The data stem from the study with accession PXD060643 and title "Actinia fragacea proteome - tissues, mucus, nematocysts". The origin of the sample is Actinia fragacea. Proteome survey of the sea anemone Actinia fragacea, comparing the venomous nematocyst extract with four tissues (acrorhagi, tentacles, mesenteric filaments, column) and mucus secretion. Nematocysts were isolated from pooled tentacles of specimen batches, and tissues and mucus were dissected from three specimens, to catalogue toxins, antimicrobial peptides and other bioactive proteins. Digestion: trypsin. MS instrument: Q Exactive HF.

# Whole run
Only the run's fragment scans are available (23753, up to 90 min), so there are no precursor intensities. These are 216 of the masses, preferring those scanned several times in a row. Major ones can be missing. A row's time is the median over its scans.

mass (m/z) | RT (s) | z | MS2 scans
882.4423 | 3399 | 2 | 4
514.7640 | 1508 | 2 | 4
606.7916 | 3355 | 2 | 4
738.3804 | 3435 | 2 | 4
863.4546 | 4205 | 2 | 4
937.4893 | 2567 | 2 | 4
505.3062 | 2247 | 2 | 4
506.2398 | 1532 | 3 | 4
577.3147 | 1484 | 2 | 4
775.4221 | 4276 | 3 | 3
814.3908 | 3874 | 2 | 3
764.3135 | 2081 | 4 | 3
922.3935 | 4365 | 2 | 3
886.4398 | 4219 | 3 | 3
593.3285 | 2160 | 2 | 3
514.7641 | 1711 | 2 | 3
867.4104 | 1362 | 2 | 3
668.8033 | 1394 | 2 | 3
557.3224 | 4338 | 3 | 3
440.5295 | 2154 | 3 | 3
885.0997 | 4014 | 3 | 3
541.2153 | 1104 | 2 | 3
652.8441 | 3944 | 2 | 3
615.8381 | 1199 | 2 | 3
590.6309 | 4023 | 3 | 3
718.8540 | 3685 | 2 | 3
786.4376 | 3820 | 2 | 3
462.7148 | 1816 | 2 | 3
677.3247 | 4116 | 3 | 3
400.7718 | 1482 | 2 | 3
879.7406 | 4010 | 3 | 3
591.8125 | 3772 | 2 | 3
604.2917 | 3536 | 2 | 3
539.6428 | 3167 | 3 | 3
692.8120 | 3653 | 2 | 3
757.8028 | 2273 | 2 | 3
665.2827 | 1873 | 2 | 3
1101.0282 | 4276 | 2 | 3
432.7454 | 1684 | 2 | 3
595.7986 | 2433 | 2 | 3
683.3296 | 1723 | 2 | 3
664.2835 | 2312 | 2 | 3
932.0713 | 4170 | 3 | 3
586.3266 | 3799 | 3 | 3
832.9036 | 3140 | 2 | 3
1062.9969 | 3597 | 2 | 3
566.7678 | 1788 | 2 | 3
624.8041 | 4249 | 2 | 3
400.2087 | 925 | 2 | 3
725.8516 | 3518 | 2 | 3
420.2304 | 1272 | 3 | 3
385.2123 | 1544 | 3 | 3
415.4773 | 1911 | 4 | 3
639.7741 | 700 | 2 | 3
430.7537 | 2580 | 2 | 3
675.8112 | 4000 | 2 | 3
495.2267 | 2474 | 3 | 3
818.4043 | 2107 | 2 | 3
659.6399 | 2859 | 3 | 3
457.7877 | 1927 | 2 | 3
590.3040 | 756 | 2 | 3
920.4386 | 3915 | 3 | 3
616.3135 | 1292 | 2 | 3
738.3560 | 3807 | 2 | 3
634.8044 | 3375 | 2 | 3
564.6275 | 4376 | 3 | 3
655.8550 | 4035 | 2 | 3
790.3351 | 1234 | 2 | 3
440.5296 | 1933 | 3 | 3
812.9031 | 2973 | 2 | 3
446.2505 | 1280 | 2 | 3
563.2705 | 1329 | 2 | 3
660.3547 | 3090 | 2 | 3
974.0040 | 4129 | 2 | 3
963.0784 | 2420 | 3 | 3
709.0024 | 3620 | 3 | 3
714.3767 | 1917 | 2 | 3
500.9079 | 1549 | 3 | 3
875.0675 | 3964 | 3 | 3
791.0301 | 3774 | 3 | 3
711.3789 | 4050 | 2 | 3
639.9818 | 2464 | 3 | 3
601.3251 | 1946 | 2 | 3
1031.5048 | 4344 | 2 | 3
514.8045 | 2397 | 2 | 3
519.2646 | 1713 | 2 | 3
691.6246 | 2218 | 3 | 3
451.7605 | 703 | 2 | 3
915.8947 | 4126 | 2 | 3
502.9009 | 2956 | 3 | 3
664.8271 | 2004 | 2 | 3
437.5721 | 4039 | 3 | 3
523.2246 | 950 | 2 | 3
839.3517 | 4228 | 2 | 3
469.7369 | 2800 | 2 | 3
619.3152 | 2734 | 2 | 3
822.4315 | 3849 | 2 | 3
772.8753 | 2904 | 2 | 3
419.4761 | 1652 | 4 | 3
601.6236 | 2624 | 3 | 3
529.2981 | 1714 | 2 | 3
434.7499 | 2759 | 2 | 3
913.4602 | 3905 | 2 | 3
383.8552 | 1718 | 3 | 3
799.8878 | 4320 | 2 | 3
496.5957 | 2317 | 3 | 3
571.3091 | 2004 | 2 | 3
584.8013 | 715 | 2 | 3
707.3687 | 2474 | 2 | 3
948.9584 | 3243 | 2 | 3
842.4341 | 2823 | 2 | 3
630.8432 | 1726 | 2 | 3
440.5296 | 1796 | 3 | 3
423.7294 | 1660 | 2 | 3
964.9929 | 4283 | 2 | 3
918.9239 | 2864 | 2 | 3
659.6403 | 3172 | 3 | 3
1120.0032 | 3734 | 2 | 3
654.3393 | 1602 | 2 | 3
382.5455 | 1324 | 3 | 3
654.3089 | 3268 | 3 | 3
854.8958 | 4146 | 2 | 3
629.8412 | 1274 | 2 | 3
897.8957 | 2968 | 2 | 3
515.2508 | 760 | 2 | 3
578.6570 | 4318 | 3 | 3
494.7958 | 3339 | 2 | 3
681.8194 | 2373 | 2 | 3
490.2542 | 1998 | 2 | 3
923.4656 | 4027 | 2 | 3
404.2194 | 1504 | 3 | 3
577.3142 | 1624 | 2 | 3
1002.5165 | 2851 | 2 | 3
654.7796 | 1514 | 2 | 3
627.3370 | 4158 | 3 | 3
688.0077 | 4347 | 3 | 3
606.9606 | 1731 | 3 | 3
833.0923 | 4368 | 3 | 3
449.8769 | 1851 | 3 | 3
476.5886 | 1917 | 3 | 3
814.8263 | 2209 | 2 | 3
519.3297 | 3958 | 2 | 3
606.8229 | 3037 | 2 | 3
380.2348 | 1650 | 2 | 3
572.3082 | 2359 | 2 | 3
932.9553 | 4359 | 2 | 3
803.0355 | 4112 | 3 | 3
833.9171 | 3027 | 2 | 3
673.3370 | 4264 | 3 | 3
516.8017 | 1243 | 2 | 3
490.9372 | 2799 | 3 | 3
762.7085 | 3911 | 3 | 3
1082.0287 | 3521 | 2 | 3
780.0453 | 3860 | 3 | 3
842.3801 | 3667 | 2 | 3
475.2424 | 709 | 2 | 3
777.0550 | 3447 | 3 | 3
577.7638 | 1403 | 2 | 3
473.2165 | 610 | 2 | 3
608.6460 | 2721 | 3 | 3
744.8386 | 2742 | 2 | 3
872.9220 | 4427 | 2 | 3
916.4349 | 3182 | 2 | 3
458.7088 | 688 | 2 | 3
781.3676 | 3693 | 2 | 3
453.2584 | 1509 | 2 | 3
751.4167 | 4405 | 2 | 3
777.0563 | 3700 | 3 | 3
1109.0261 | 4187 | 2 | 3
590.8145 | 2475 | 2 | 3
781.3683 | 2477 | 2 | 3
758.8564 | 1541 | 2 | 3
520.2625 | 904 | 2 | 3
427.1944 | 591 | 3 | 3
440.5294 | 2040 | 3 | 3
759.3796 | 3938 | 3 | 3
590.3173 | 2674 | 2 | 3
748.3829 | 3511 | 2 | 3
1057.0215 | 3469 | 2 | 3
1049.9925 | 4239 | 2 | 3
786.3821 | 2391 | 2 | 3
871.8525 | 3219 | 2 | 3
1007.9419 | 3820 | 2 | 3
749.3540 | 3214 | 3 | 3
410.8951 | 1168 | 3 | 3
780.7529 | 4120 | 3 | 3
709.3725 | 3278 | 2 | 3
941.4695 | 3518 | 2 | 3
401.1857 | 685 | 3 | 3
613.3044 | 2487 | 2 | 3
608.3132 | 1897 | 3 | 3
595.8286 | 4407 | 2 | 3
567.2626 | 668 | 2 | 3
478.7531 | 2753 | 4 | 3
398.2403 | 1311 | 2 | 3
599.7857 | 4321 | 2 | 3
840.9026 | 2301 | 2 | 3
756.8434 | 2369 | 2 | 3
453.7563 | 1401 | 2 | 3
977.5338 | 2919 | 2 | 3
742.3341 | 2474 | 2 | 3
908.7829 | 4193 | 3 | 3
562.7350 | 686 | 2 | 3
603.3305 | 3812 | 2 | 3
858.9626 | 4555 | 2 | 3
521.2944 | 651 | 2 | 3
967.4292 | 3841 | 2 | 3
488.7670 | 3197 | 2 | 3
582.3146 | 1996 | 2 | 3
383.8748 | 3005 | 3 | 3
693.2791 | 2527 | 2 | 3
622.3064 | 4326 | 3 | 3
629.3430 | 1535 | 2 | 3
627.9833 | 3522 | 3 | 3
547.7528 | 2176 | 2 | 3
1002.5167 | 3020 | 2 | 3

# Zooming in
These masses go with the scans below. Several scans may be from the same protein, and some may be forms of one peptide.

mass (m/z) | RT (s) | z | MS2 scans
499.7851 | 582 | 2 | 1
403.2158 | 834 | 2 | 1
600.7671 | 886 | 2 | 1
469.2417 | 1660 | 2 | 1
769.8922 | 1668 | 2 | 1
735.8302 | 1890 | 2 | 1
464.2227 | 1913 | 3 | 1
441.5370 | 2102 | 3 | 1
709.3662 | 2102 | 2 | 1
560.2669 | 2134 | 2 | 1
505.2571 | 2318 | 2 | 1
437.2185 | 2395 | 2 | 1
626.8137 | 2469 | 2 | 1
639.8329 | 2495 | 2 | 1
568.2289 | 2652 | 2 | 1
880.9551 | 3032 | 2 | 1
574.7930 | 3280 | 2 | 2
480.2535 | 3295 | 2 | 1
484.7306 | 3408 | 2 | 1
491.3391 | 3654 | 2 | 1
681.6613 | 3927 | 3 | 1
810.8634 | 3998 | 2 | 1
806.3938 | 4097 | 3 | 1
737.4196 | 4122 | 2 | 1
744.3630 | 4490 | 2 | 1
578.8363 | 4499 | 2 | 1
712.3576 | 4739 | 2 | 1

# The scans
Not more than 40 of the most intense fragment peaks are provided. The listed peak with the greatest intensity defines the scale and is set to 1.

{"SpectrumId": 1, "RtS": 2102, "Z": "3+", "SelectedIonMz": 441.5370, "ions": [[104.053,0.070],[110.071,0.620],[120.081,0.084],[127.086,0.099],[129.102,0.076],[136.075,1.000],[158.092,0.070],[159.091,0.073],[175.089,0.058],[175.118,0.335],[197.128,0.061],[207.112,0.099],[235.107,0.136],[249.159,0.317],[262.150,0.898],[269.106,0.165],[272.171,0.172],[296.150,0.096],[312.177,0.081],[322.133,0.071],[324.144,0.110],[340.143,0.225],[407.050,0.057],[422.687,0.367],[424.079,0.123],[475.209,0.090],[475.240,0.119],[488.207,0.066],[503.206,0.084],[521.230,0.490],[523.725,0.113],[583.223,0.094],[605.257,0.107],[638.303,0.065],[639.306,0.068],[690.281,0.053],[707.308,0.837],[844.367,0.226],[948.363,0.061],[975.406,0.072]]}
Labelled peaks:
y1 +R	175.118
y2 +S	262.150
y5 +GSD	521.230
y6 +W	707.308
y7 +H	844.367
y7^2	422.687
y8 +M	975.406
y8^2	488.207
y9^2 +A	523.725
y10^2 +Y	605.257
y1-NH3	158.092
y6-NH3	690.281
a2	249.159
YA-CO internal	207.112
YA internal	235.107
MH internal	269.106
HW-CO internal	296.150
HW internal	324.144
AMH internal	340.143
YAMH internal	503.206
immonium M	104.053
immonium H	110.071
immonium Y	136.075
immonium W	159.091
Hits:
1) IYAMHWGSDSR | secure
Protein: Guanine nucleotide-binding protein subunit beta-1 (LOC116297525, A0A6P8I946, Actinia tenebrosa)

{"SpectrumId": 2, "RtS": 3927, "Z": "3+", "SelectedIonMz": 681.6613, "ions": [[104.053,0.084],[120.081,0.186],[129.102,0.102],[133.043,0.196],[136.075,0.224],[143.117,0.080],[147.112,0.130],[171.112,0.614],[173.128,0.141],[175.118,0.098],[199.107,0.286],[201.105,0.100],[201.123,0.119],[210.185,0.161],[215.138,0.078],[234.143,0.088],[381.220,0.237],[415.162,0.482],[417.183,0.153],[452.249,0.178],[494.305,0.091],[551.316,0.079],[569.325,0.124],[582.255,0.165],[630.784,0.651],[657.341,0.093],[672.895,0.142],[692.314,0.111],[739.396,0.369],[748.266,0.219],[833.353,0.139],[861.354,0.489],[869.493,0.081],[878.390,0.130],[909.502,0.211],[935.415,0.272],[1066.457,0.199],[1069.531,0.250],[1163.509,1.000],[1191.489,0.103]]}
Labelled peaks:
y1 +K	147.112
y2 +S	234.143
y4 +AF	452.249
y5 +V	551.316
y7 +TS	739.396
y9 +GI	909.502
y10 +C[+57.0215]	1069.531
b6	748.266
b7 +I	861.354
b10 +IC[+57.0215]G	1191.489
y1-H2O	129.102
a7	833.353
immonium M	104.053
immonium F	120.081
immonium C(cam)	133.043
immonium Y	136.075
Hits:
1) MYSHDNIIC[+57.0215]GITSVAFSK | secure
Protein: Guanine nucleotide-binding protein subunit beta-1 (LOC116297525, A0A6P8I946, Actinia tenebrosa)

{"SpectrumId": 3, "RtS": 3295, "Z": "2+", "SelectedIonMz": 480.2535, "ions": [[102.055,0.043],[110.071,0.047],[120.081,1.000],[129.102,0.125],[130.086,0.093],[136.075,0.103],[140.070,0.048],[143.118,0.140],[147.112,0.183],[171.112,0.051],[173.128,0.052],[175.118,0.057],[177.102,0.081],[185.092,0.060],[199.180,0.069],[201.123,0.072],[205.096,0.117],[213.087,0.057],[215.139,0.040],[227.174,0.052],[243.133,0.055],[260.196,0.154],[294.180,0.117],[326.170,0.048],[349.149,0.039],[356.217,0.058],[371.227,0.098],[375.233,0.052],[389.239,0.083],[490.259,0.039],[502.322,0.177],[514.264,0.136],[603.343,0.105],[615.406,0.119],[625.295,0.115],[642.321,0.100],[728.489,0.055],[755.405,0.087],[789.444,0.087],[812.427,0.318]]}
Labelled peaks:
y1 +K	147.112
y2 +F	294.180
y4 +GY	514.264
y5 +Q	642.321
y6 +L	755.405
y7 +G	812.427
b2 +FG	205.096
y1-H2O	129.102
y1-NH3	130.086
y5-NH3	625.295
a2	177.102
GL-CO internal	143.118
GL internal	171.112
QGY internal	349.149
immonium F	120.081
immonium Y	136.075
Hits:
1) FGLQGYFK | secure
Protein: Dehydrogenase/reductase SDR family member 7-like isoform X1 (LOC116309043, A0A6P8JCW6, Actinia tenebrosa)
Likely co-fragmented peptide: ETLLIELK, 2+, precursor 479.80. Ions: y2 260.196, y3 389.239, y4 502.322, y5 615.406, y6 728.489

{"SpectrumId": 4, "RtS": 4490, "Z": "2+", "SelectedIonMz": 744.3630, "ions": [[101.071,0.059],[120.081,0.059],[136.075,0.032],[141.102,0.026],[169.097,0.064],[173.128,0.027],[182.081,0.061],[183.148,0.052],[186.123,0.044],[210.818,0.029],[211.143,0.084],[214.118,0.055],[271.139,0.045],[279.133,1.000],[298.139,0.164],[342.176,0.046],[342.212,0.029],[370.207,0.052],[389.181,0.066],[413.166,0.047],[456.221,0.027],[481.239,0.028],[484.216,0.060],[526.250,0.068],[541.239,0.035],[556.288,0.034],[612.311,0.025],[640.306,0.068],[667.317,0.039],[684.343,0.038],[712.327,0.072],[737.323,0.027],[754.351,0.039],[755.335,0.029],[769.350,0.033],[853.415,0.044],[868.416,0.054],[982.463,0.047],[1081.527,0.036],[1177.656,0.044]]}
Labelled peaks:
y1 +Y	182.081
y2 +P	279.133
b5	526.250
b6 +W	712.327
b7 +G	769.350
b8 +V	868.416
b9 +N	982.463
b10 +V	1081.527
y3-H2O	389.181
PA-CO internal	141.102
PA internal	169.097
VN-CO internal	186.123
VN internal	214.118
GVN internal	271.139
PAE internal	298.139
NVQ internal	342.176
GVNV internal	370.207
DPAE internal	413.166
PAEW internal	484.216
PAEWG internal	541.239
PAEWGV internal	640.306
immonium Q	101.071
immonium Y	136.075
Hits:
1) LDPAEWGVNVQPY | secure
Protein: Serine hydroxymethyltransferase (LOC116295461, A0A6P8HUZ8, Actinia tenebrosa)

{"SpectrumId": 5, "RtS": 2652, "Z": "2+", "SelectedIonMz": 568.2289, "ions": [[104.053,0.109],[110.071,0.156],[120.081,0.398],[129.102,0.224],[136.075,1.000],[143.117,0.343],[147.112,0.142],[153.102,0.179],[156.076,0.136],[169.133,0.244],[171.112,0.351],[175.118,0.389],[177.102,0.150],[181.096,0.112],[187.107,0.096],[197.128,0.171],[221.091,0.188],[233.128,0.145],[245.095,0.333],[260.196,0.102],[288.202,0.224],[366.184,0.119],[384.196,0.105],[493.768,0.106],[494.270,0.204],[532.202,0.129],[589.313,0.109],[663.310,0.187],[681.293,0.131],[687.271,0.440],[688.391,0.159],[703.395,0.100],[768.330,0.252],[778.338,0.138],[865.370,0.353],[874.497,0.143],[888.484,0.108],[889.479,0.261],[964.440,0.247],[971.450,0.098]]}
Labelled peaks:
y1 +H	156.076
y6	687.271
b8	865.370
a2	177.102
PGFDD internal	532.202
immonium M	104.053
immonium H	110.071
immonium F	120.081
Hits:
1) GFPM[+15.9949]PGFDDH | probable
Protein: Serine hydroxymethyltransferase (LOC116295461, A0A6P8HUZ8, Actinia tenebrosa)

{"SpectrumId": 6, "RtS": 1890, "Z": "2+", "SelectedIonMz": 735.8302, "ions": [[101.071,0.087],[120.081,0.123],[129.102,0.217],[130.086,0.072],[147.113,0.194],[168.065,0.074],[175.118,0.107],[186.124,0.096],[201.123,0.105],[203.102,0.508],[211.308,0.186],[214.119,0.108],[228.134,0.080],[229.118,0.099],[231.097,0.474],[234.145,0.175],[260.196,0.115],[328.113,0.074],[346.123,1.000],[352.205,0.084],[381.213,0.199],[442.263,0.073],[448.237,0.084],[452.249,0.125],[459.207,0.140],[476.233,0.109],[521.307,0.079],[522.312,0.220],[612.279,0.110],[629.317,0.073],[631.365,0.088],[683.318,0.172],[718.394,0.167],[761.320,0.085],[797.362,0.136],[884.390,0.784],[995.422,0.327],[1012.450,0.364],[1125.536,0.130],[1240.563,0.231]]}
Labelled peaks:
y1 +K	147.113
y2 +S	234.145
y3 +F	381.213
y4 +A	452.249
y5 +C[+57.0215]	612.279
y6 +A	683.318
y7 +N	797.362
y8 +S	884.390
y9 +Q	1012.450
y10 +L	1125.536
y11 +D	1240.563
b2 +TE	231.097
b3 +D	346.123
b4 +L	459.207
y1-H2O	129.102
y1-NH3	130.086
y9-NH3	995.422
b3-H2O	328.113
a2	203.102
DL-CO internal	201.123
DL internal	229.118
immonium Q	101.071
immonium F	120.081
Hits:
1) TEDLQSNAC[+57.0215]AFSK | secure
Protein: Arsenite methyltransferase (LOC116293296, A0A6P8HJL2, Actinia tenebrosa)

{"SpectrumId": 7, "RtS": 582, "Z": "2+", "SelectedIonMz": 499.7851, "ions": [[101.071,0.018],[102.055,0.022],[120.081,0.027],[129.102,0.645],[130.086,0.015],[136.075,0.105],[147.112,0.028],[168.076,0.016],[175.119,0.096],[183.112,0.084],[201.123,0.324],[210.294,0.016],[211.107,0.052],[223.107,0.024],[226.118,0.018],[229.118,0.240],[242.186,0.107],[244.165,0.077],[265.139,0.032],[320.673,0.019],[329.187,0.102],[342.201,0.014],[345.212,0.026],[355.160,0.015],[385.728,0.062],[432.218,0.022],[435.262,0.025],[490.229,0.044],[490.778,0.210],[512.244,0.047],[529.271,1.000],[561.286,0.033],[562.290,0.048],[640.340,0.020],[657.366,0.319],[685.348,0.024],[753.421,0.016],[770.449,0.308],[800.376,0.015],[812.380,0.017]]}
Labelled peaks:
y1 +R	175.119
y3 +QE	432.218
y4 +P	529.271
y4^2	265.139
y5 +K	657.366
y5^2	329.187
y6 +I	770.449
y6^2	385.728
y7^2 +V	435.262
b2 +EV	229.118
b3 +I	342.201
y4-NH3	512.244
y5-NH3	640.340
y5-NH3^2	320.673
y6-NH3	753.421
b2-H2O	211.107
a1	102.055
a2	201.123
precursor-H2O^2	490.778
PQ internal	226.118
IK internal	242.186
PQE internal	355.160
immonium Q	101.071
Hits:
1) EVIKPQER | secure
Protein: Integumentary mucin C.1-like (LOC116298803, A0A6P8IC48, Actinia tenebrosa)

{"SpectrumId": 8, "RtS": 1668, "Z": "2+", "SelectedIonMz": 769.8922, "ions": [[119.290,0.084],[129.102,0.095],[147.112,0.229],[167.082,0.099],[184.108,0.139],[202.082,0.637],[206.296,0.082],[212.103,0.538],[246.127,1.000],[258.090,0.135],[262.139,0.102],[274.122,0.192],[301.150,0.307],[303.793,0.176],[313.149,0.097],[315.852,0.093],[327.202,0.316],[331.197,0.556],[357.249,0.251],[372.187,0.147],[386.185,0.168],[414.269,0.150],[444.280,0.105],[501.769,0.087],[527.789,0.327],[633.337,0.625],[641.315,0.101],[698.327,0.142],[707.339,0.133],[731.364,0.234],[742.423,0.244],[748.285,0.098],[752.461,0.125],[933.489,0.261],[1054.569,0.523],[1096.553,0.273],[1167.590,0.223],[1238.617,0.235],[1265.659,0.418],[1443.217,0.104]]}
Labelled peaks:
y1 +K	147.112
y2 +D	262.139
y8	933.489
y9 +Y	1096.553
y10 +A	1167.590
y11 +A	1238.617
b2 +SN	202.082
b3 +V	301.150
b4 +A	372.187
y1-H2O	129.102
y6-H2O	731.364
Hits:
1) SNVAAYAITEEKDK | probable
Protein: Dehydrogenase/reductase SDR family member 7-like isoform X1 (LOC116309043, A0A6P8JCW6, Actinia tenebrosa)

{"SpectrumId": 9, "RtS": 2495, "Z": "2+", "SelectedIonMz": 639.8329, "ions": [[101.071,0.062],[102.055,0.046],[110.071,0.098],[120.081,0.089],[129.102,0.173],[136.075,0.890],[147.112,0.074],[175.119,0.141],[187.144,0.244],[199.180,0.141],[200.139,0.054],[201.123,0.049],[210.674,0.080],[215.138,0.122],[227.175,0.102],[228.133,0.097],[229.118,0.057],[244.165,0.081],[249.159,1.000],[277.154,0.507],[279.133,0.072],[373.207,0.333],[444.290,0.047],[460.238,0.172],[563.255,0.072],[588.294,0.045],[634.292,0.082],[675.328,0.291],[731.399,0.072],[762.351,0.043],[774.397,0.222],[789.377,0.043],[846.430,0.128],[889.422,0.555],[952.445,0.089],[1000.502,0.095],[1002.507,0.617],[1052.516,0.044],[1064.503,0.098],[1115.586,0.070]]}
Labelled peaks:
y1 +K	147.112
y3 +PE	373.207
y4 +S	460.238
y5 +Q	588.294
y6 +S	675.328
y7 +V	774.397
y8 +D	889.422
y9 +I	1002.507
y10 +L	1115.586
b2 +YL	277.154
y1-H2O	129.102
a2	249.159
LI-CO internal	199.180
ID-CO internal	201.123
LI internal	227.175
ID internal	229.118
immonium Q	101.071
immonium E	102.055
immonium Y	136.075
Hits:
1) YLIDVSQSPEK | secure
Protein: Uncharacterized protein LOC116289411 isoform X2 (LOC116289411, A0A6P8H710, Actinia tenebrosa)

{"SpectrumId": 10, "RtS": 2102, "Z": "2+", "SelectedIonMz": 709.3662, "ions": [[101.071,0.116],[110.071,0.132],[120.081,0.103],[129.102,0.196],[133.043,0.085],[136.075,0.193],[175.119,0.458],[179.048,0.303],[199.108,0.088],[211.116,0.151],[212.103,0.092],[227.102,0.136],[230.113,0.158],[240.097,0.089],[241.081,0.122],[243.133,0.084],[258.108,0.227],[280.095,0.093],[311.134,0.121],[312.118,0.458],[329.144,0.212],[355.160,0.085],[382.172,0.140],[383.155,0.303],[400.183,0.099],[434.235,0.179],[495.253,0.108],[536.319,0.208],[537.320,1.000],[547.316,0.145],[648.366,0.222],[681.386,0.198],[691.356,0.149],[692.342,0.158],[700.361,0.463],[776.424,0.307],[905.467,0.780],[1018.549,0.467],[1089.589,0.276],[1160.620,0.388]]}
Labelled peaks:
y1 +R	175.119
y4 +STA	434.235
y5 +I	547.316
y6 +T	648.366
y7 +Q	776.424
y8 +E	905.467
y9 +I	1018.549
y10 +A	1089.589
y11 +A	1160.620
b2 +QE	258.108
b3 +A	329.144
b4 +A	400.183
b2-H2O	240.097
b2-NH3	241.081
b3-H2O	311.134
b3-NH3	312.118
b4-H2O	382.172
b4-NH3	383.155
b5-H2O	495.253
a1	101.071
a2	230.113
precursor-H2O^2	700.361
IE internal	243.133
Hits:
1) QEAAIEQTISTAR | secure
Protein: Structural maintenance of chromosomes protein (LOC116301962, A0A6P8IKN2, Actinia tenebrosa)

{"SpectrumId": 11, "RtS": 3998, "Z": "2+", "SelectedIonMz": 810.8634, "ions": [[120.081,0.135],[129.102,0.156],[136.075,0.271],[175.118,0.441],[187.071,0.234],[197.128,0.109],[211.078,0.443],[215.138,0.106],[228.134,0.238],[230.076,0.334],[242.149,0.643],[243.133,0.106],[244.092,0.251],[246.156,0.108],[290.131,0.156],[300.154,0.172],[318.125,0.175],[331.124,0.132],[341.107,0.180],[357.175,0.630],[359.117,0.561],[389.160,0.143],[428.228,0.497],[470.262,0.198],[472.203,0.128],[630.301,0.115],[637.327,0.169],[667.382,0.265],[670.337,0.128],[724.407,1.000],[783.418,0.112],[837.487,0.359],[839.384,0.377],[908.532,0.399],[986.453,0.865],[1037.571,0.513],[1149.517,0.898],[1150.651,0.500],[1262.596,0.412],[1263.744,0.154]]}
Labelled peaks:
y1 +R	175.118
y5	637.327
y7 +SD	839.384
y8 +F	986.453
y9 +Y	1149.517
y10 +L	1262.596
b3 +DGG	230.076
b4 +E	359.117
b5 +L	472.203
b4-H2O	341.107
a4	331.124
GGE internal	244.092
GEL internal	300.154
GGEL internal	357.175
immonium F	120.081
immonium Y	136.075
Hits:
1) DGGELYFSDIYADR | secure
Protein: Arsenite methyltransferase (LOC116293296, A0A6P8HJL2, Actinia tenebrosa)

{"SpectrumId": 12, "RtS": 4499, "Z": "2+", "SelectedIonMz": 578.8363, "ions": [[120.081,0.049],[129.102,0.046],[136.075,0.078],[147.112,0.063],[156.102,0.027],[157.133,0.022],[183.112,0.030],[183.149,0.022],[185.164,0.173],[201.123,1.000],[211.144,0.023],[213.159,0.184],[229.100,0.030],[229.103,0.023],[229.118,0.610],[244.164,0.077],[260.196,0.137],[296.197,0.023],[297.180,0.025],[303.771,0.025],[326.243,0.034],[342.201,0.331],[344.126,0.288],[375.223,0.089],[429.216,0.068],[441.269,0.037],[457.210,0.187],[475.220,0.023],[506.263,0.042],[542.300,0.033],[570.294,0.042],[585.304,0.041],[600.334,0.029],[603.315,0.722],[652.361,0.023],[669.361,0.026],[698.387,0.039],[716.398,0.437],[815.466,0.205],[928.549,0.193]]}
Labelled peaks:
y1 +K	147.112
y2 +L	260.196
y3 +D	375.223
y4 +M	506.263
y5 +P	603.315
y6 +L	716.398
y7 +V	815.466
y8 +L	928.549
b2 +DI	229.118
b3 +L	342.201
b4 +V	441.269
y1-H2O	129.102
y5-H2O	585.304
y6-H2O	698.387
a2	201.123
LP-CO internal	183.149
LV-CO internal	185.164
LP internal	211.144
LV internal	213.159
PM internal	229.100
ILV internal	326.243
PMD internal	344.126
LPMD internal	457.210
Hits:
1) DILVLPMDLK | secure
Protein: Dehydrogenase/reductase SDR family member 7-like isoform X1 (LOC116309043, A0A6P8JCW6, Actinia tenebrosa)

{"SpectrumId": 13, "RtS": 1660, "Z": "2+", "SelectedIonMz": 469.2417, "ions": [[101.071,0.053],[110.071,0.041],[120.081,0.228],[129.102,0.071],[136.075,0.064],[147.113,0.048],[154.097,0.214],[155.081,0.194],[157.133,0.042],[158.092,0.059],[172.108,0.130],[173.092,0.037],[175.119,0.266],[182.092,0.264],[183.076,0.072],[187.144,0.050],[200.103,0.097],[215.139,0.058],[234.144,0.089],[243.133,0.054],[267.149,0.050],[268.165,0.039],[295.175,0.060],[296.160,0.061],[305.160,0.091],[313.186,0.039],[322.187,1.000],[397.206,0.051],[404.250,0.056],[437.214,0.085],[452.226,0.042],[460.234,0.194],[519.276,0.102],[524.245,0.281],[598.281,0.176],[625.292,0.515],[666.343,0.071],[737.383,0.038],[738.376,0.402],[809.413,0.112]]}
Labelled peaks:
y1 +R	175.119
y2 +F	322.187
y3 +D	437.214
y4 +S	524.245
y5 +T	625.292
y6 +L	738.376
y7 +A	809.413
b2 +QA	200.103
b3 +L	313.186
y1-NH3	158.092
y2-NH3	305.160
b2-H2O	182.092
b2-NH3	183.076
b3-H2O	295.175
b3-NH3	296.160
b4-NH3	397.206
b6-H2O	598.281
a1	101.071
a2	172.108
precursor-H2O^2	460.234
LT-CO internal	187.144
LT internal	215.139
immonium F	120.081
Hits:
1) QALTSDFR | secure
Protein: Serine hydroxymethyltransferase (LOC116295461, A0A6P8HUZ8, Actinia tenebrosa)

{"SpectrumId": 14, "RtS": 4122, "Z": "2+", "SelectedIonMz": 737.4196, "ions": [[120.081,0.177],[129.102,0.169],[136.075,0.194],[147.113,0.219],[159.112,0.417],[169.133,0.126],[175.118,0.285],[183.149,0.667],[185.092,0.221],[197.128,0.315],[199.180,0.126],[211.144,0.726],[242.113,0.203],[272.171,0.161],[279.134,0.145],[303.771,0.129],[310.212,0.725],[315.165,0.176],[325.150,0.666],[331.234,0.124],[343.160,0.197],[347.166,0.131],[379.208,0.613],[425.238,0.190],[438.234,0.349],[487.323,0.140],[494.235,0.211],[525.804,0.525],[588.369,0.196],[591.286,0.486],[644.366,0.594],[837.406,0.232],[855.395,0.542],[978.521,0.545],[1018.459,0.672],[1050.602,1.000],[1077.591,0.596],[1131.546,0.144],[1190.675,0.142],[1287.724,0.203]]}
Labelled peaks:
y1 +K	147.113
y3 +AI	331.234
y5 +GV	487.323
y6 +T	588.369
y9 +DQF	978.521
y10 +V	1077.591
y11 +L	1190.675
y12 +P	1287.724
y12^2	644.366
y1-H2O	129.102
a2	159.112
VPL internal	310.212
VDQ internal	343.160
PLVD internal	425.238
immonium F	120.081
Hits:
1) SVPLVDQFTGVAIK | secure
Protein: Structural maintenance of chromosomes protein (LOC116301962, A0A6P8IKN2, Actinia tenebrosa)

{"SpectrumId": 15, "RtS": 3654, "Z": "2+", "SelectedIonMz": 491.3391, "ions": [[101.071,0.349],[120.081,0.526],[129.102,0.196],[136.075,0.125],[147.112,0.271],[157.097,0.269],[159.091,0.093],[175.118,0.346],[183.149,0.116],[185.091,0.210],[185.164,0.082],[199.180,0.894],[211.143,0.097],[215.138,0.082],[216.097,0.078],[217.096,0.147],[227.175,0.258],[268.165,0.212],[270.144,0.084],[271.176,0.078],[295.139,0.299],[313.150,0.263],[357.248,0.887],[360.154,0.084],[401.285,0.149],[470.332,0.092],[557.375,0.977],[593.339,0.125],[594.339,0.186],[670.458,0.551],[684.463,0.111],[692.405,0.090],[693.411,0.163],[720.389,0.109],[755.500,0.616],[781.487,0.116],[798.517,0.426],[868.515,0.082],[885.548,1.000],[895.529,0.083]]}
Labelled peaks:
y1 +K	147.112
y3 +PI	357.248
y4 +L	470.332
y6 +TL	684.463
y7 +A	755.500
b2 +II	227.175
y1-H2O	129.102
a2	199.180
Hits:
1) IIATLLPIK | secure
Protein: GMP synthase (glutamine-hydrolyzing) (LOC116289257, A0A6P8HHD2, Actinia tenebrosa)

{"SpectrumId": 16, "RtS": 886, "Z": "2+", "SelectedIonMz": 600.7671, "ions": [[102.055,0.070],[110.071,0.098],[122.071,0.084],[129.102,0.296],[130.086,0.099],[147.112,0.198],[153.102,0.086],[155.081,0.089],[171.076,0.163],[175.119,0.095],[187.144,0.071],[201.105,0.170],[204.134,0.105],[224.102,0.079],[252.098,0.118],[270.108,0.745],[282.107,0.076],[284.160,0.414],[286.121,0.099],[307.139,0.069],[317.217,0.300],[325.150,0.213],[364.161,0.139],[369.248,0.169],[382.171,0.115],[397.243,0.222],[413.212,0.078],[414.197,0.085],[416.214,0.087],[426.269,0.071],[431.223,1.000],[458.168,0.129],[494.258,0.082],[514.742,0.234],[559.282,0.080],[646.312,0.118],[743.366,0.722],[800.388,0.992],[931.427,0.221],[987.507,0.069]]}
Labelled peaks:
y1 +K	147.112
y4 +P[+15.9949]GN	431.223
y6 +GA	559.282
y7 +S	646.312
y8 +P	743.366
y9 +G	800.388
y10 +M	931.427
y11^2 +P	514.742
b3 +DGP	270.108
b5 +MG	458.168
y1-H2O	129.102
y1-NH3	130.086
y4-H2O	413.212
y4-NH3	414.197
b3-H2O	252.098
GP internal	155.081
P[+15.9949]G internal	171.076
GPM internal	286.121
Hits:
1) DGPMGPSGAP[+15.9949]GNK | favoured
Protein: Collagen alpha-1(IX) chain-like (LOC116296641, A0A6P8I6A9, Actinia tenebrosa), if the peptide is right

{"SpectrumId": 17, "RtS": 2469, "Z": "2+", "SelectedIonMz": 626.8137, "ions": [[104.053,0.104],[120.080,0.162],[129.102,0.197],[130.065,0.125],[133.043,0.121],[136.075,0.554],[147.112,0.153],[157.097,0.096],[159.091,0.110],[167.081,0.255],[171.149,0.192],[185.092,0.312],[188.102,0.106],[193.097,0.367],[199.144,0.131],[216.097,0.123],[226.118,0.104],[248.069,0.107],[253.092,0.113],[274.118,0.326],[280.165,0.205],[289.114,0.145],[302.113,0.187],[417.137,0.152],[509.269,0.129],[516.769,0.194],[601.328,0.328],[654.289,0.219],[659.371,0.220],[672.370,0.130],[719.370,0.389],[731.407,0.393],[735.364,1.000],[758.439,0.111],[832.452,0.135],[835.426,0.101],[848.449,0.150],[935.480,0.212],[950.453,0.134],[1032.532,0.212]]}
Labelled peaks:
y1 +K	147.112
y4 +YQA	509.269
y6 +PE	735.364
y7 +L	848.449
y8 +S	935.480
y9 +P	1032.532
y9^2	516.769
y1-H2O	129.102
a2	193.097
immonium Y	136.075
Hits:
1) GYPSLPEYQAK | secure
Protein: Uncharacterized protein LOC116289411 isoform X2 (LOC116289411, A0A6P8H710, Actinia tenebrosa)
Likely co-fragmented peptide: DWDYAPSGVNK, 2+, precursor 626.29. Ions: b2 302.113, b3 417.137, y6 601.328, y8 835.426, y9 950.453

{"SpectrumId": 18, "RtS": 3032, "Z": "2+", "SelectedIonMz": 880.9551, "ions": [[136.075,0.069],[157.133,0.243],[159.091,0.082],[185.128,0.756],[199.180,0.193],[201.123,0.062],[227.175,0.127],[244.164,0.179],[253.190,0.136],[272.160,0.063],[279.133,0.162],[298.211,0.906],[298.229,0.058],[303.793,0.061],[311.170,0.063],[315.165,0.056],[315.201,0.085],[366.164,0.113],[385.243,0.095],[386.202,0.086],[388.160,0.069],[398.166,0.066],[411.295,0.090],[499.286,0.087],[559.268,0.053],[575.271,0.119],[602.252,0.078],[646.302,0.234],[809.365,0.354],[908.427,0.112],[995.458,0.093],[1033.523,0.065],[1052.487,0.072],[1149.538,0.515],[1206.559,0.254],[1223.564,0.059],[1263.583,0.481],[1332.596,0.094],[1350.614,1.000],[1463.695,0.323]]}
Labelled peaks: none made
Hits: unknown

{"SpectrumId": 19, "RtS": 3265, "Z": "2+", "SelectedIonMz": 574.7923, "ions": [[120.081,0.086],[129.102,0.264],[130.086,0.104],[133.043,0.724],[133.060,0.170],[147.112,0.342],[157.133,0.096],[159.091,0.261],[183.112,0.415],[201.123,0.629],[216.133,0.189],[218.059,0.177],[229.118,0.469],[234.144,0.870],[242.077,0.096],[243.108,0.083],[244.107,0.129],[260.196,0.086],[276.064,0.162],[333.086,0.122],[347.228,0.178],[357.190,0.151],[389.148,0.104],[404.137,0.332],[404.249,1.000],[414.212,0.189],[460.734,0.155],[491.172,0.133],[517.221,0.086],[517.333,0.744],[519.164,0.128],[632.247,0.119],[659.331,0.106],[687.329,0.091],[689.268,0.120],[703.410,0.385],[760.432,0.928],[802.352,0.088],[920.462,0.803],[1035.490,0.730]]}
Labelled peaks:
y1 +K	147.112
y2 +S	234.144
y3 +I	347.228
y4 +G	404.249
y5 +L	517.333
y6 +W	703.410
y7 +G	760.432
y8 +C[+57.0215]	920.462
y8^2	460.734
y9 +D	1035.490
b2 +LD	229.118
b3 +C[+57.0215]	389.148
b5 +GW	632.247
b7 +LG	802.352
y1-H2O	129.102
y1-NH3	130.086
y2-H2O	216.133
a2	201.123
C[+57.0215]G internal	218.059
GW internal	244.107
DC[+57.0215] internal	276.064
DC[+57.0215]G internal	333.086
GWL internal	357.190
C[+57.0215]GW internal	404.137
GWLG internal	414.212
C[+57.0215]GWL internal	517.221
DC[+57.0215]GW internal	519.164
immonium C(cam)	133.043
immonium W	159.091
Hits:
1) LDC[+57.0215]GWLGISK | secure
Protein: Integumentary mucin C.1-like (LOC116298803, A0A6P8IC48, Actinia tenebrosa)

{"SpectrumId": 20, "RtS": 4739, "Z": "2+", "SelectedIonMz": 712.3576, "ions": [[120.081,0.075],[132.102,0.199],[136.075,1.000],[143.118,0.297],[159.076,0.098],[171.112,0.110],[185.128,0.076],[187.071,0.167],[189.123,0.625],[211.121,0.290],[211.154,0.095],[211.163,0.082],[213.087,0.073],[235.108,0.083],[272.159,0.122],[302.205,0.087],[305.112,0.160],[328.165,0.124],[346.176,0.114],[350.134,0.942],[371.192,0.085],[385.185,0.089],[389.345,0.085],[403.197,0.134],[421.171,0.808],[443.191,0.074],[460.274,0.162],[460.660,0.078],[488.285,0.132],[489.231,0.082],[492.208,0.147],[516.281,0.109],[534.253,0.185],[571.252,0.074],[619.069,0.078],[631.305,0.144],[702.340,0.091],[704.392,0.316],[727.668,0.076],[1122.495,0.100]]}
Labelled peaks:
y1 +L	132.102
y2 +G	189.123
y3 +L	302.205
y5 +TG	460.274
y7 +PF	704.392
b2 +DA	187.071
b3 +Y	350.134
b4 +A	421.171
b5 +I	534.253
b11	1122.495
y2-H2O	171.112
a2	159.076
AI internal	185.128
DP internal	213.087
AY internal	235.108
TGL internal	272.159
PFT-H2O internal	328.165
PFT internal	346.176
AIAD internal	371.192
PFTG internal	403.197
PFTGL internal	516.281
immonium F	120.081
immonium Y	136.075
Hits:
1) DAYAIADPFTGLGL | secure
Protein: Arsenite methyltransferase (LOC116293296, A0A6P8HJL2, Actinia tenebrosa)

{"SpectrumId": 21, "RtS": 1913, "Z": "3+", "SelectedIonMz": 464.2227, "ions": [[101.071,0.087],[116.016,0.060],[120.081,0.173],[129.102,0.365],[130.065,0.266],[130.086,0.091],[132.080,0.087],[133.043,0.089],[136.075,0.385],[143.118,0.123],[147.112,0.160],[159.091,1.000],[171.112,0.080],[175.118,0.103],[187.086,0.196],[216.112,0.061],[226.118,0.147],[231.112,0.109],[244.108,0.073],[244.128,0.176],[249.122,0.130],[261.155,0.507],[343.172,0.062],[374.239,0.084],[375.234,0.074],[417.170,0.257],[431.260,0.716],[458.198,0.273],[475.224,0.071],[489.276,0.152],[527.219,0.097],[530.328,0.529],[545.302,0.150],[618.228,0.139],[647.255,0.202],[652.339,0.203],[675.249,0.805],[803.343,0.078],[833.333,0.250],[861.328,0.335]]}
Labelled peaks:
y1 +K	147.112
y2 +N	261.155
y3 +I	374.239
y4 +G	431.260
y5 +V	530.328
b3 +DRA	343.172
b4 +D	458.198
b5 +C[+57.0215]	618.228
b6 +G	675.249
b7 +W	861.328
y1-H2O	129.102
y1-NH3	130.086
y2-NH3	244.128
a6	647.255
a7	833.333
GI-CO internal	143.118
GI internal	171.112
GW-CO internal	216.112
GW internal	244.108
immonium C(cam)	133.043
immonium W	159.091
Hits:
1) DRADC[+57.0215]GWVGINK | secure
Protein: Integumentary mucin C.1-like (LOC116298803, A0A6P8IC48, Actinia tenebrosa)

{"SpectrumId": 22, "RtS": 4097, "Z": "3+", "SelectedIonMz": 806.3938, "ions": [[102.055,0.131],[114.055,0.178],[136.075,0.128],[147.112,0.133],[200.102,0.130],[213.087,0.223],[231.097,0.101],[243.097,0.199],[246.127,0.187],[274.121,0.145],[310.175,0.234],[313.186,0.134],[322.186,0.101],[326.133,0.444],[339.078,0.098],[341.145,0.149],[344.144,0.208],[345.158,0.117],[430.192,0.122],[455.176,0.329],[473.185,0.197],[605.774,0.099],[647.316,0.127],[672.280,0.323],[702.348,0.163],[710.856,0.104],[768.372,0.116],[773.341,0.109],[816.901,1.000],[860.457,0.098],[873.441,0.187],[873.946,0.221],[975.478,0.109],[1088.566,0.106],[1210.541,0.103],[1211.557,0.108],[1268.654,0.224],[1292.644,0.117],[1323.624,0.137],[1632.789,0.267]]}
Labelled peaks:
y1 +K	147.112
y2 +Y	310.175
y7	860.457
y8 +D	975.478
y9 +I	1088.566
y11 +GF	1292.644
y12^2 +Q	710.856
y13^2 +D	768.372
y14 +P	1632.789
y14^2	816.901
y15^2 +I	873.441
b1 +[+42.0106]-A	114.055
b2 +E	243.097
b3 +T	344.144
b4 +E	473.185
b6 +QA	672.280
y12-NH3^2	702.348
b3-H2O	326.133
b4-H2O	455.176
QA internal	200.102
PD internal	213.087
ET internal	231.097
QAI internal	313.186
PDQ internal	341.145
TEQA internal	430.192
immonium E	102.055
immonium Y	136.075
y15^2 13C	873.946
Hits:
1) [+42.0106]-AETEQAIPDQGFIDHATQIYK | secure
Protein: acylaminoacyl-peptidase (LOC116301430, A0A6P8IIH6, Actinia tenebrosa)

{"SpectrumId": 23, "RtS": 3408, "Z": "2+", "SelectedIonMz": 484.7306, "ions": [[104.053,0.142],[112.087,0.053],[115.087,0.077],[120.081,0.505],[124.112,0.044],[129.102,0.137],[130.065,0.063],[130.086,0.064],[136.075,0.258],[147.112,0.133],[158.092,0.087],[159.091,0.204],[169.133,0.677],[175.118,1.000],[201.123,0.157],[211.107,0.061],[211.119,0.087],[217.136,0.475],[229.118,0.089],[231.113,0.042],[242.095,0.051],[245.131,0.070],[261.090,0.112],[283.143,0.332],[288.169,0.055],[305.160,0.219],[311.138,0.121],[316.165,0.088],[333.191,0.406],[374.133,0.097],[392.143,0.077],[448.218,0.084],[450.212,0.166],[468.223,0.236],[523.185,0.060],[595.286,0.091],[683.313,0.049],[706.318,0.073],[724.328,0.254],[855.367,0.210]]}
Labelled peaks:
y1 +K	147.112
y2 +W	333.191
y3 +D	448.218
y4 +F	595.286
y5 +E	724.328
y6 +M	855.367
b2 +LM	245.131
y1-H2O	129.102
y1-NH3	130.086
y2-NH3	316.165
y5-H2O	706.318
a2	217.136
EFD-H2O internal	374.133
EFD internal	392.143
MEFD internal	523.185
immonium M	104.053
immonium F	120.081
immonium W	159.091
Hits:
1) LMEFDWK | secure
Protein: acylaminoacyl-peptidase (LOC116301430, A0A6P8IIH6, Actinia tenebrosa)

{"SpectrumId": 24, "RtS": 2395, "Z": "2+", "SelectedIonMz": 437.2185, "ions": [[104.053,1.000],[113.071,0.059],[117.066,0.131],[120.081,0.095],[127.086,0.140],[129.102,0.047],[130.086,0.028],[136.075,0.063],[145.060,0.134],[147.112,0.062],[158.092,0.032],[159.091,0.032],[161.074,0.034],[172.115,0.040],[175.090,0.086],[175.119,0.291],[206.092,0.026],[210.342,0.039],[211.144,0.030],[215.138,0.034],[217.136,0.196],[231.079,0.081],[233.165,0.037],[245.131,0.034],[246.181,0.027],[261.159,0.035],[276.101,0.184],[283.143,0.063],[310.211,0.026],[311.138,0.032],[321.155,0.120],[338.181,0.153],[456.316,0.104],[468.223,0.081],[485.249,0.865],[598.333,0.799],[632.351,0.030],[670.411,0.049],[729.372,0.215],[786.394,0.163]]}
Labelled peaks:
y1 +R	175.119
y2 +Y	338.181
y3 +F	485.249
y4 +I	598.333
y5 +M	729.372
y6 +G	786.394
b2 +SG	145.060
b3 +M	276.101
y1-NH3	158.092
y2-NH3	321.155
y3-NH3	468.223
a2	117.066
MI-CO internal	217.136
IF-CO internal	233.165
MI internal	245.131
IF internal	261.159
FY-CO internal	283.143
FY internal	311.138
immonium M	104.053
immonium F	120.081
immonium Y	136.075
Hits:
1) SGMIFYR | secure
Protein: Serine hydroxymethyltransferase (LOC116295461, A0A6P8HUZ8, Actinia tenebrosa)

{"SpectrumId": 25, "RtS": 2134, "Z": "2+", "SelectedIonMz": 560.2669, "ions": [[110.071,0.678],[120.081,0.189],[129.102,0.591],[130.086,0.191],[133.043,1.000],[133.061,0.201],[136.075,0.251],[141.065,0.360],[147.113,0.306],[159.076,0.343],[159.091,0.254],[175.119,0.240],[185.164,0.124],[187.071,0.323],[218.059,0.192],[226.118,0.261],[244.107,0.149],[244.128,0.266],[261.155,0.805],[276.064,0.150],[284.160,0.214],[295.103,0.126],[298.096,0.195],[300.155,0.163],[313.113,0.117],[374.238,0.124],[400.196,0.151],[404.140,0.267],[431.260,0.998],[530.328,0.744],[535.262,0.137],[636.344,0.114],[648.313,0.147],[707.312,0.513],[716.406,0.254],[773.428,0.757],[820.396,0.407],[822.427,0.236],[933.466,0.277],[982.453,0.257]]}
Compared with scan 21, the neutral mass is about 271.13 Da lighter. Recurring here: that scan's y1, y2, y3, y4 and y5. Shifted by that mass: that scan's b4 to 187.071 (b2 here).
Labelled peaks:
y1 +K	147.113
y2 +N	261.155
y3 +I	374.238
y4 +G	431.260
y5 +V	530.328
y6 +W	716.406
y7 +G	773.428
y8 +C[+57.0215]	933.466
b2 +AD	187.071
y1-H2O	129.102
y1-NH3	130.086
y2-NH3	244.128
a2	159.076
C[+57.0215]G internal	218.059
GW internal	244.107
DC[+57.0215] internal	276.064
GWVG internal	400.196
C[+57.0215]GW internal	404.140
immonium C(cam)	133.043
immonium W	159.091
Hits:
1) ADC[+57.0215]GWVGINK | secure
Protein: Integumentary mucin C.1-like (LOC116298803, A0A6P8IC48, Actinia tenebrosa)

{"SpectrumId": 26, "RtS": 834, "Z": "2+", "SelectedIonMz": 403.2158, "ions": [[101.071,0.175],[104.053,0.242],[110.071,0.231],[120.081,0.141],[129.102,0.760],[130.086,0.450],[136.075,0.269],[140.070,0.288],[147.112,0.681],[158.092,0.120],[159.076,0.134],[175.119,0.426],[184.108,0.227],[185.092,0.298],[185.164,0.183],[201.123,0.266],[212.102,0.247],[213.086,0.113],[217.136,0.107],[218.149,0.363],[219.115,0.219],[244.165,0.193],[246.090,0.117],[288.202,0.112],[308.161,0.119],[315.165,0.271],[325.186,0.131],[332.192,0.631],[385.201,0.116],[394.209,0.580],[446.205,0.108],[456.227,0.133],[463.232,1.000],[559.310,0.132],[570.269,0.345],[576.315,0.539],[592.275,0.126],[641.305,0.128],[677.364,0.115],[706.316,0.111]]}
Labelled peaks:
y1 +K	147.112
y2 +A	218.149
y3 +N	332.192
y4 +M	463.232
y5 +L	576.315
y6 +T	677.364
y1-H2O	129.102
y1-NH3	130.086
y2-NH3	201.123
y3-NH3	315.165
y4-NH3	446.205
b2-H2O	212.102
b2-NH3	213.086
b3-H2O	325.186
b4-H2O	456.227
b5-H2O	570.269
b6-H2O	641.305
a1	101.071
precursor-H2O^2	394.209
MN internal	246.090
immonium M	104.053
Hits:
1) QTLMNAK | secure
Protein: Serine hydroxymethyltransferase (LOC116295461, A0A6P8HUZ8, Actinia tenebrosa)

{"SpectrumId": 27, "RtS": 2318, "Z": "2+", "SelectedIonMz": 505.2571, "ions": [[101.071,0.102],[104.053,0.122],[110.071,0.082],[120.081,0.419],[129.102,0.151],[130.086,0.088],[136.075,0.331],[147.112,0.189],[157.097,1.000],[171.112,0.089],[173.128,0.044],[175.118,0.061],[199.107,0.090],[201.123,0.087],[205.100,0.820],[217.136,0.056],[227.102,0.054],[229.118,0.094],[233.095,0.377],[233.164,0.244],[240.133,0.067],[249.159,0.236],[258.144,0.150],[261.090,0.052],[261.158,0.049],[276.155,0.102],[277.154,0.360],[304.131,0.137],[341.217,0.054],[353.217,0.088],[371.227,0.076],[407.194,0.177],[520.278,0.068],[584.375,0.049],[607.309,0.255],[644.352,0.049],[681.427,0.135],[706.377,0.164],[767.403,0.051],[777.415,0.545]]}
Labelled peaks:
y1 +K	147.112
y2 +E	276.155
y3 +M	407.194
y4 +L	520.278
y5 +S	607.309
y6 +V	706.377
y7 +A	777.415
b2 +TM	233.095
b3 +A	304.131
y1-H2O	129.102
y1-NH3	130.086
y2-H2O	258.144
a2	205.100
AV internal	171.112
SL-CO internal	173.128
SL internal	201.123
ME internal	261.090
AVSL internal	371.227
immonium M	104.053
Hits:
1) TMAVSLMEK | secure
Protein: Serine hydroxymethyltransferase (LOC116295461, A0A6P8HUZ8, Actinia tenebrosa)

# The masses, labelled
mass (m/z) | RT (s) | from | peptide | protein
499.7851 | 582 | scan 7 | EVIKPQER | Integumentary mucin C.1-like (A0A6P8IC48)
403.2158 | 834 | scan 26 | QTLMNAK | Serine hydroxymethyltransferase (A0A6P8HUZ8)
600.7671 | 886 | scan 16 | DGPMGPSGAP[+15.9949]GNK (uncertain) | Collagen alpha-1(IX) chain-like (A0A6P8I6A9), if the peptide is right
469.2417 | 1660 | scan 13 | QALTSDFR | Serine hydroxymethyltransferase (A0A6P8HUZ8)
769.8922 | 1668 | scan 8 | SNVAAYAITEEKDK | Dehydrogenase/reductase SDR family member 7-like isoform X1 (A0A6P8JCW6)
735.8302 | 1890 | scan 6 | TEDLQSNAC[+57.0215]AFSK | Arsenite methyltransferase (A0A6P8HJL2)
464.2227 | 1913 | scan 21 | DRADC[+57.0215]GWVGINK | Integumentary mucin C.1-like (A0A6P8IC48)
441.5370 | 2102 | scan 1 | IYAMHWGSDSR | Guanine nucleotide-binding protein subunit beta-1 (A0A6P8I946)
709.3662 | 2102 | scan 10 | QEAAIEQTISTAR | Structural maintenance of chromosomes protein (A0A6P8IKN2)
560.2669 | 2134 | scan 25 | ADC[+57.0215]GWVGINK | Integumentary mucin C.1-like (A0A6P8IC48)
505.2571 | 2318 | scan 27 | TMAVSLMEK | Serine hydroxymethyltransferase (A0A6P8HUZ8)
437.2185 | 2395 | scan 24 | SGMIFYR | Serine hydroxymethyltransferase (A0A6P8HUZ8)
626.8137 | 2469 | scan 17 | GYPSLPEYQAK | Uncharacterized protein LOC116289411 isoform X2 (A0A6P8H710)
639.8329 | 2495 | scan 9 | YLIDVSQSPEK | Uncharacterized protein LOC116289411 isoform X2 (A0A6P8H710)
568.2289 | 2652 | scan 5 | GFPM[+15.9949]PGFDDH | Serine hydroxymethyltransferase (A0A6P8HUZ8)
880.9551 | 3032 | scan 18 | not assigned | -
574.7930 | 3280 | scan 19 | LDC[+57.0215]GWLGISK | Integumentary mucin C.1-like (A0A6P8IC48)
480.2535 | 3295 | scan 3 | FGLQGYFK | Dehydrogenase/reductase SDR family member 7-like isoform X1 (A0A6P8JCW6)
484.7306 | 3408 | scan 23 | LMEFDWK | acylaminoacyl-peptidase (A0A6P8IIH6)
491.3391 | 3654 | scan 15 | IIATLLPIK | GMP synthase (glutamine-hydrolyzing) (A0A6P8HHD2)
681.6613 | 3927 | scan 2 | MYSHDNIIC[+57.0215]GITSVAFSK | Guanine nucleotide-binding protein subunit beta-1 (A0A6P8I946)
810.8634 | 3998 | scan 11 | DGGELYFSDIYADR | Arsenite methyltransferase (A0A6P8HJL2)
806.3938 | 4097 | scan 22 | [+42.0106]-AETEQAIPDQGFIDHATQIYK | acylaminoacyl-peptidase (A0A6P8IIH6)
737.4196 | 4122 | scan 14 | SVPLVDQFTGVAIK | Structural maintenance of chromosomes protein (A0A6P8IKN2)
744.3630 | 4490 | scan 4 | LDPAEWGVNVQPY | Serine hydroxymethyltransferase (A0A6P8HUZ8)
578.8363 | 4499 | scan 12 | DILVLPMDLK | Dehydrogenase/reductase SDR family member 7-like isoform X1 (A0A6P8JCW6)
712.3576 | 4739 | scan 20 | DAYAIADPFTGLGL | Arsenite methyltransferase (A0A6P8HJL2)

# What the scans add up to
- Scans 1 and 2: 2 peptides of Guanine nucleotide-binding protein subunit beta-1 (LOC116297525, A0A6P8I946, Actinia tenebrosa). These scans cover residues 58-68 and 263-280 of its 340 residues.
- Scans 3, 8 and 12: 3 peptides of Dehydrogenase/reductase SDR family member 7-like isoform X1 (LOC116309043, A0A6P8JCW6, Actinia tenebrosa). These scans cover residues 105-114, 209-216 and 239-252 of its 327 residues.
- Scans 4, 5, 13, 24, 26 and 27: 6 peptides of Serine hydroxymethyltransferase (LOC116295461, A0A6P8HUZ8, Actinia tenebrosa). These scans cover residues 119-131, 277-283, 331-338, 343-358 and 486-495 of its 495 residues.
- Scans 6, 11 and 20: 3 peptides of Arsenite methyltransferase (LOC116293296, A0A6P8HJL2, Actinia tenebrosa). These scans cover residues 29-41, 184-197 and 335-348 of its 348 residues.
- Scans 7, 19, 21 and 25: 4 peptides of Integumentary mucin C.1-like (LOC116298803, A0A6P8IC48, Actinia tenebrosa). These scans cover residues 29-46 and 143-154 of its 184 residues.
- Scans 9 and 17: 2 peptides of Uncharacterized protein LOC116289411 isoform X2 (LOC116289411, A0A6P8H710, Actinia tenebrosa). These scans cover residues 365-375 and 384-394 of its 595 residues.
- Scans 10 and 14: 2 peptides of Structural maintenance of chromosomes protein (LOC116301962, A0A6P8IKN2, Actinia tenebrosa). These scans cover residues 476-488 and 1073-1086 of its 1204 residues.
- Scans 22 and 23: 2 peptides of acylaminoacyl-peptidase (LOC116301430, A0A6P8IIH6, Actinia tenebrosa). These scans cover residues 2-22 and 329-335 of its 719 residues.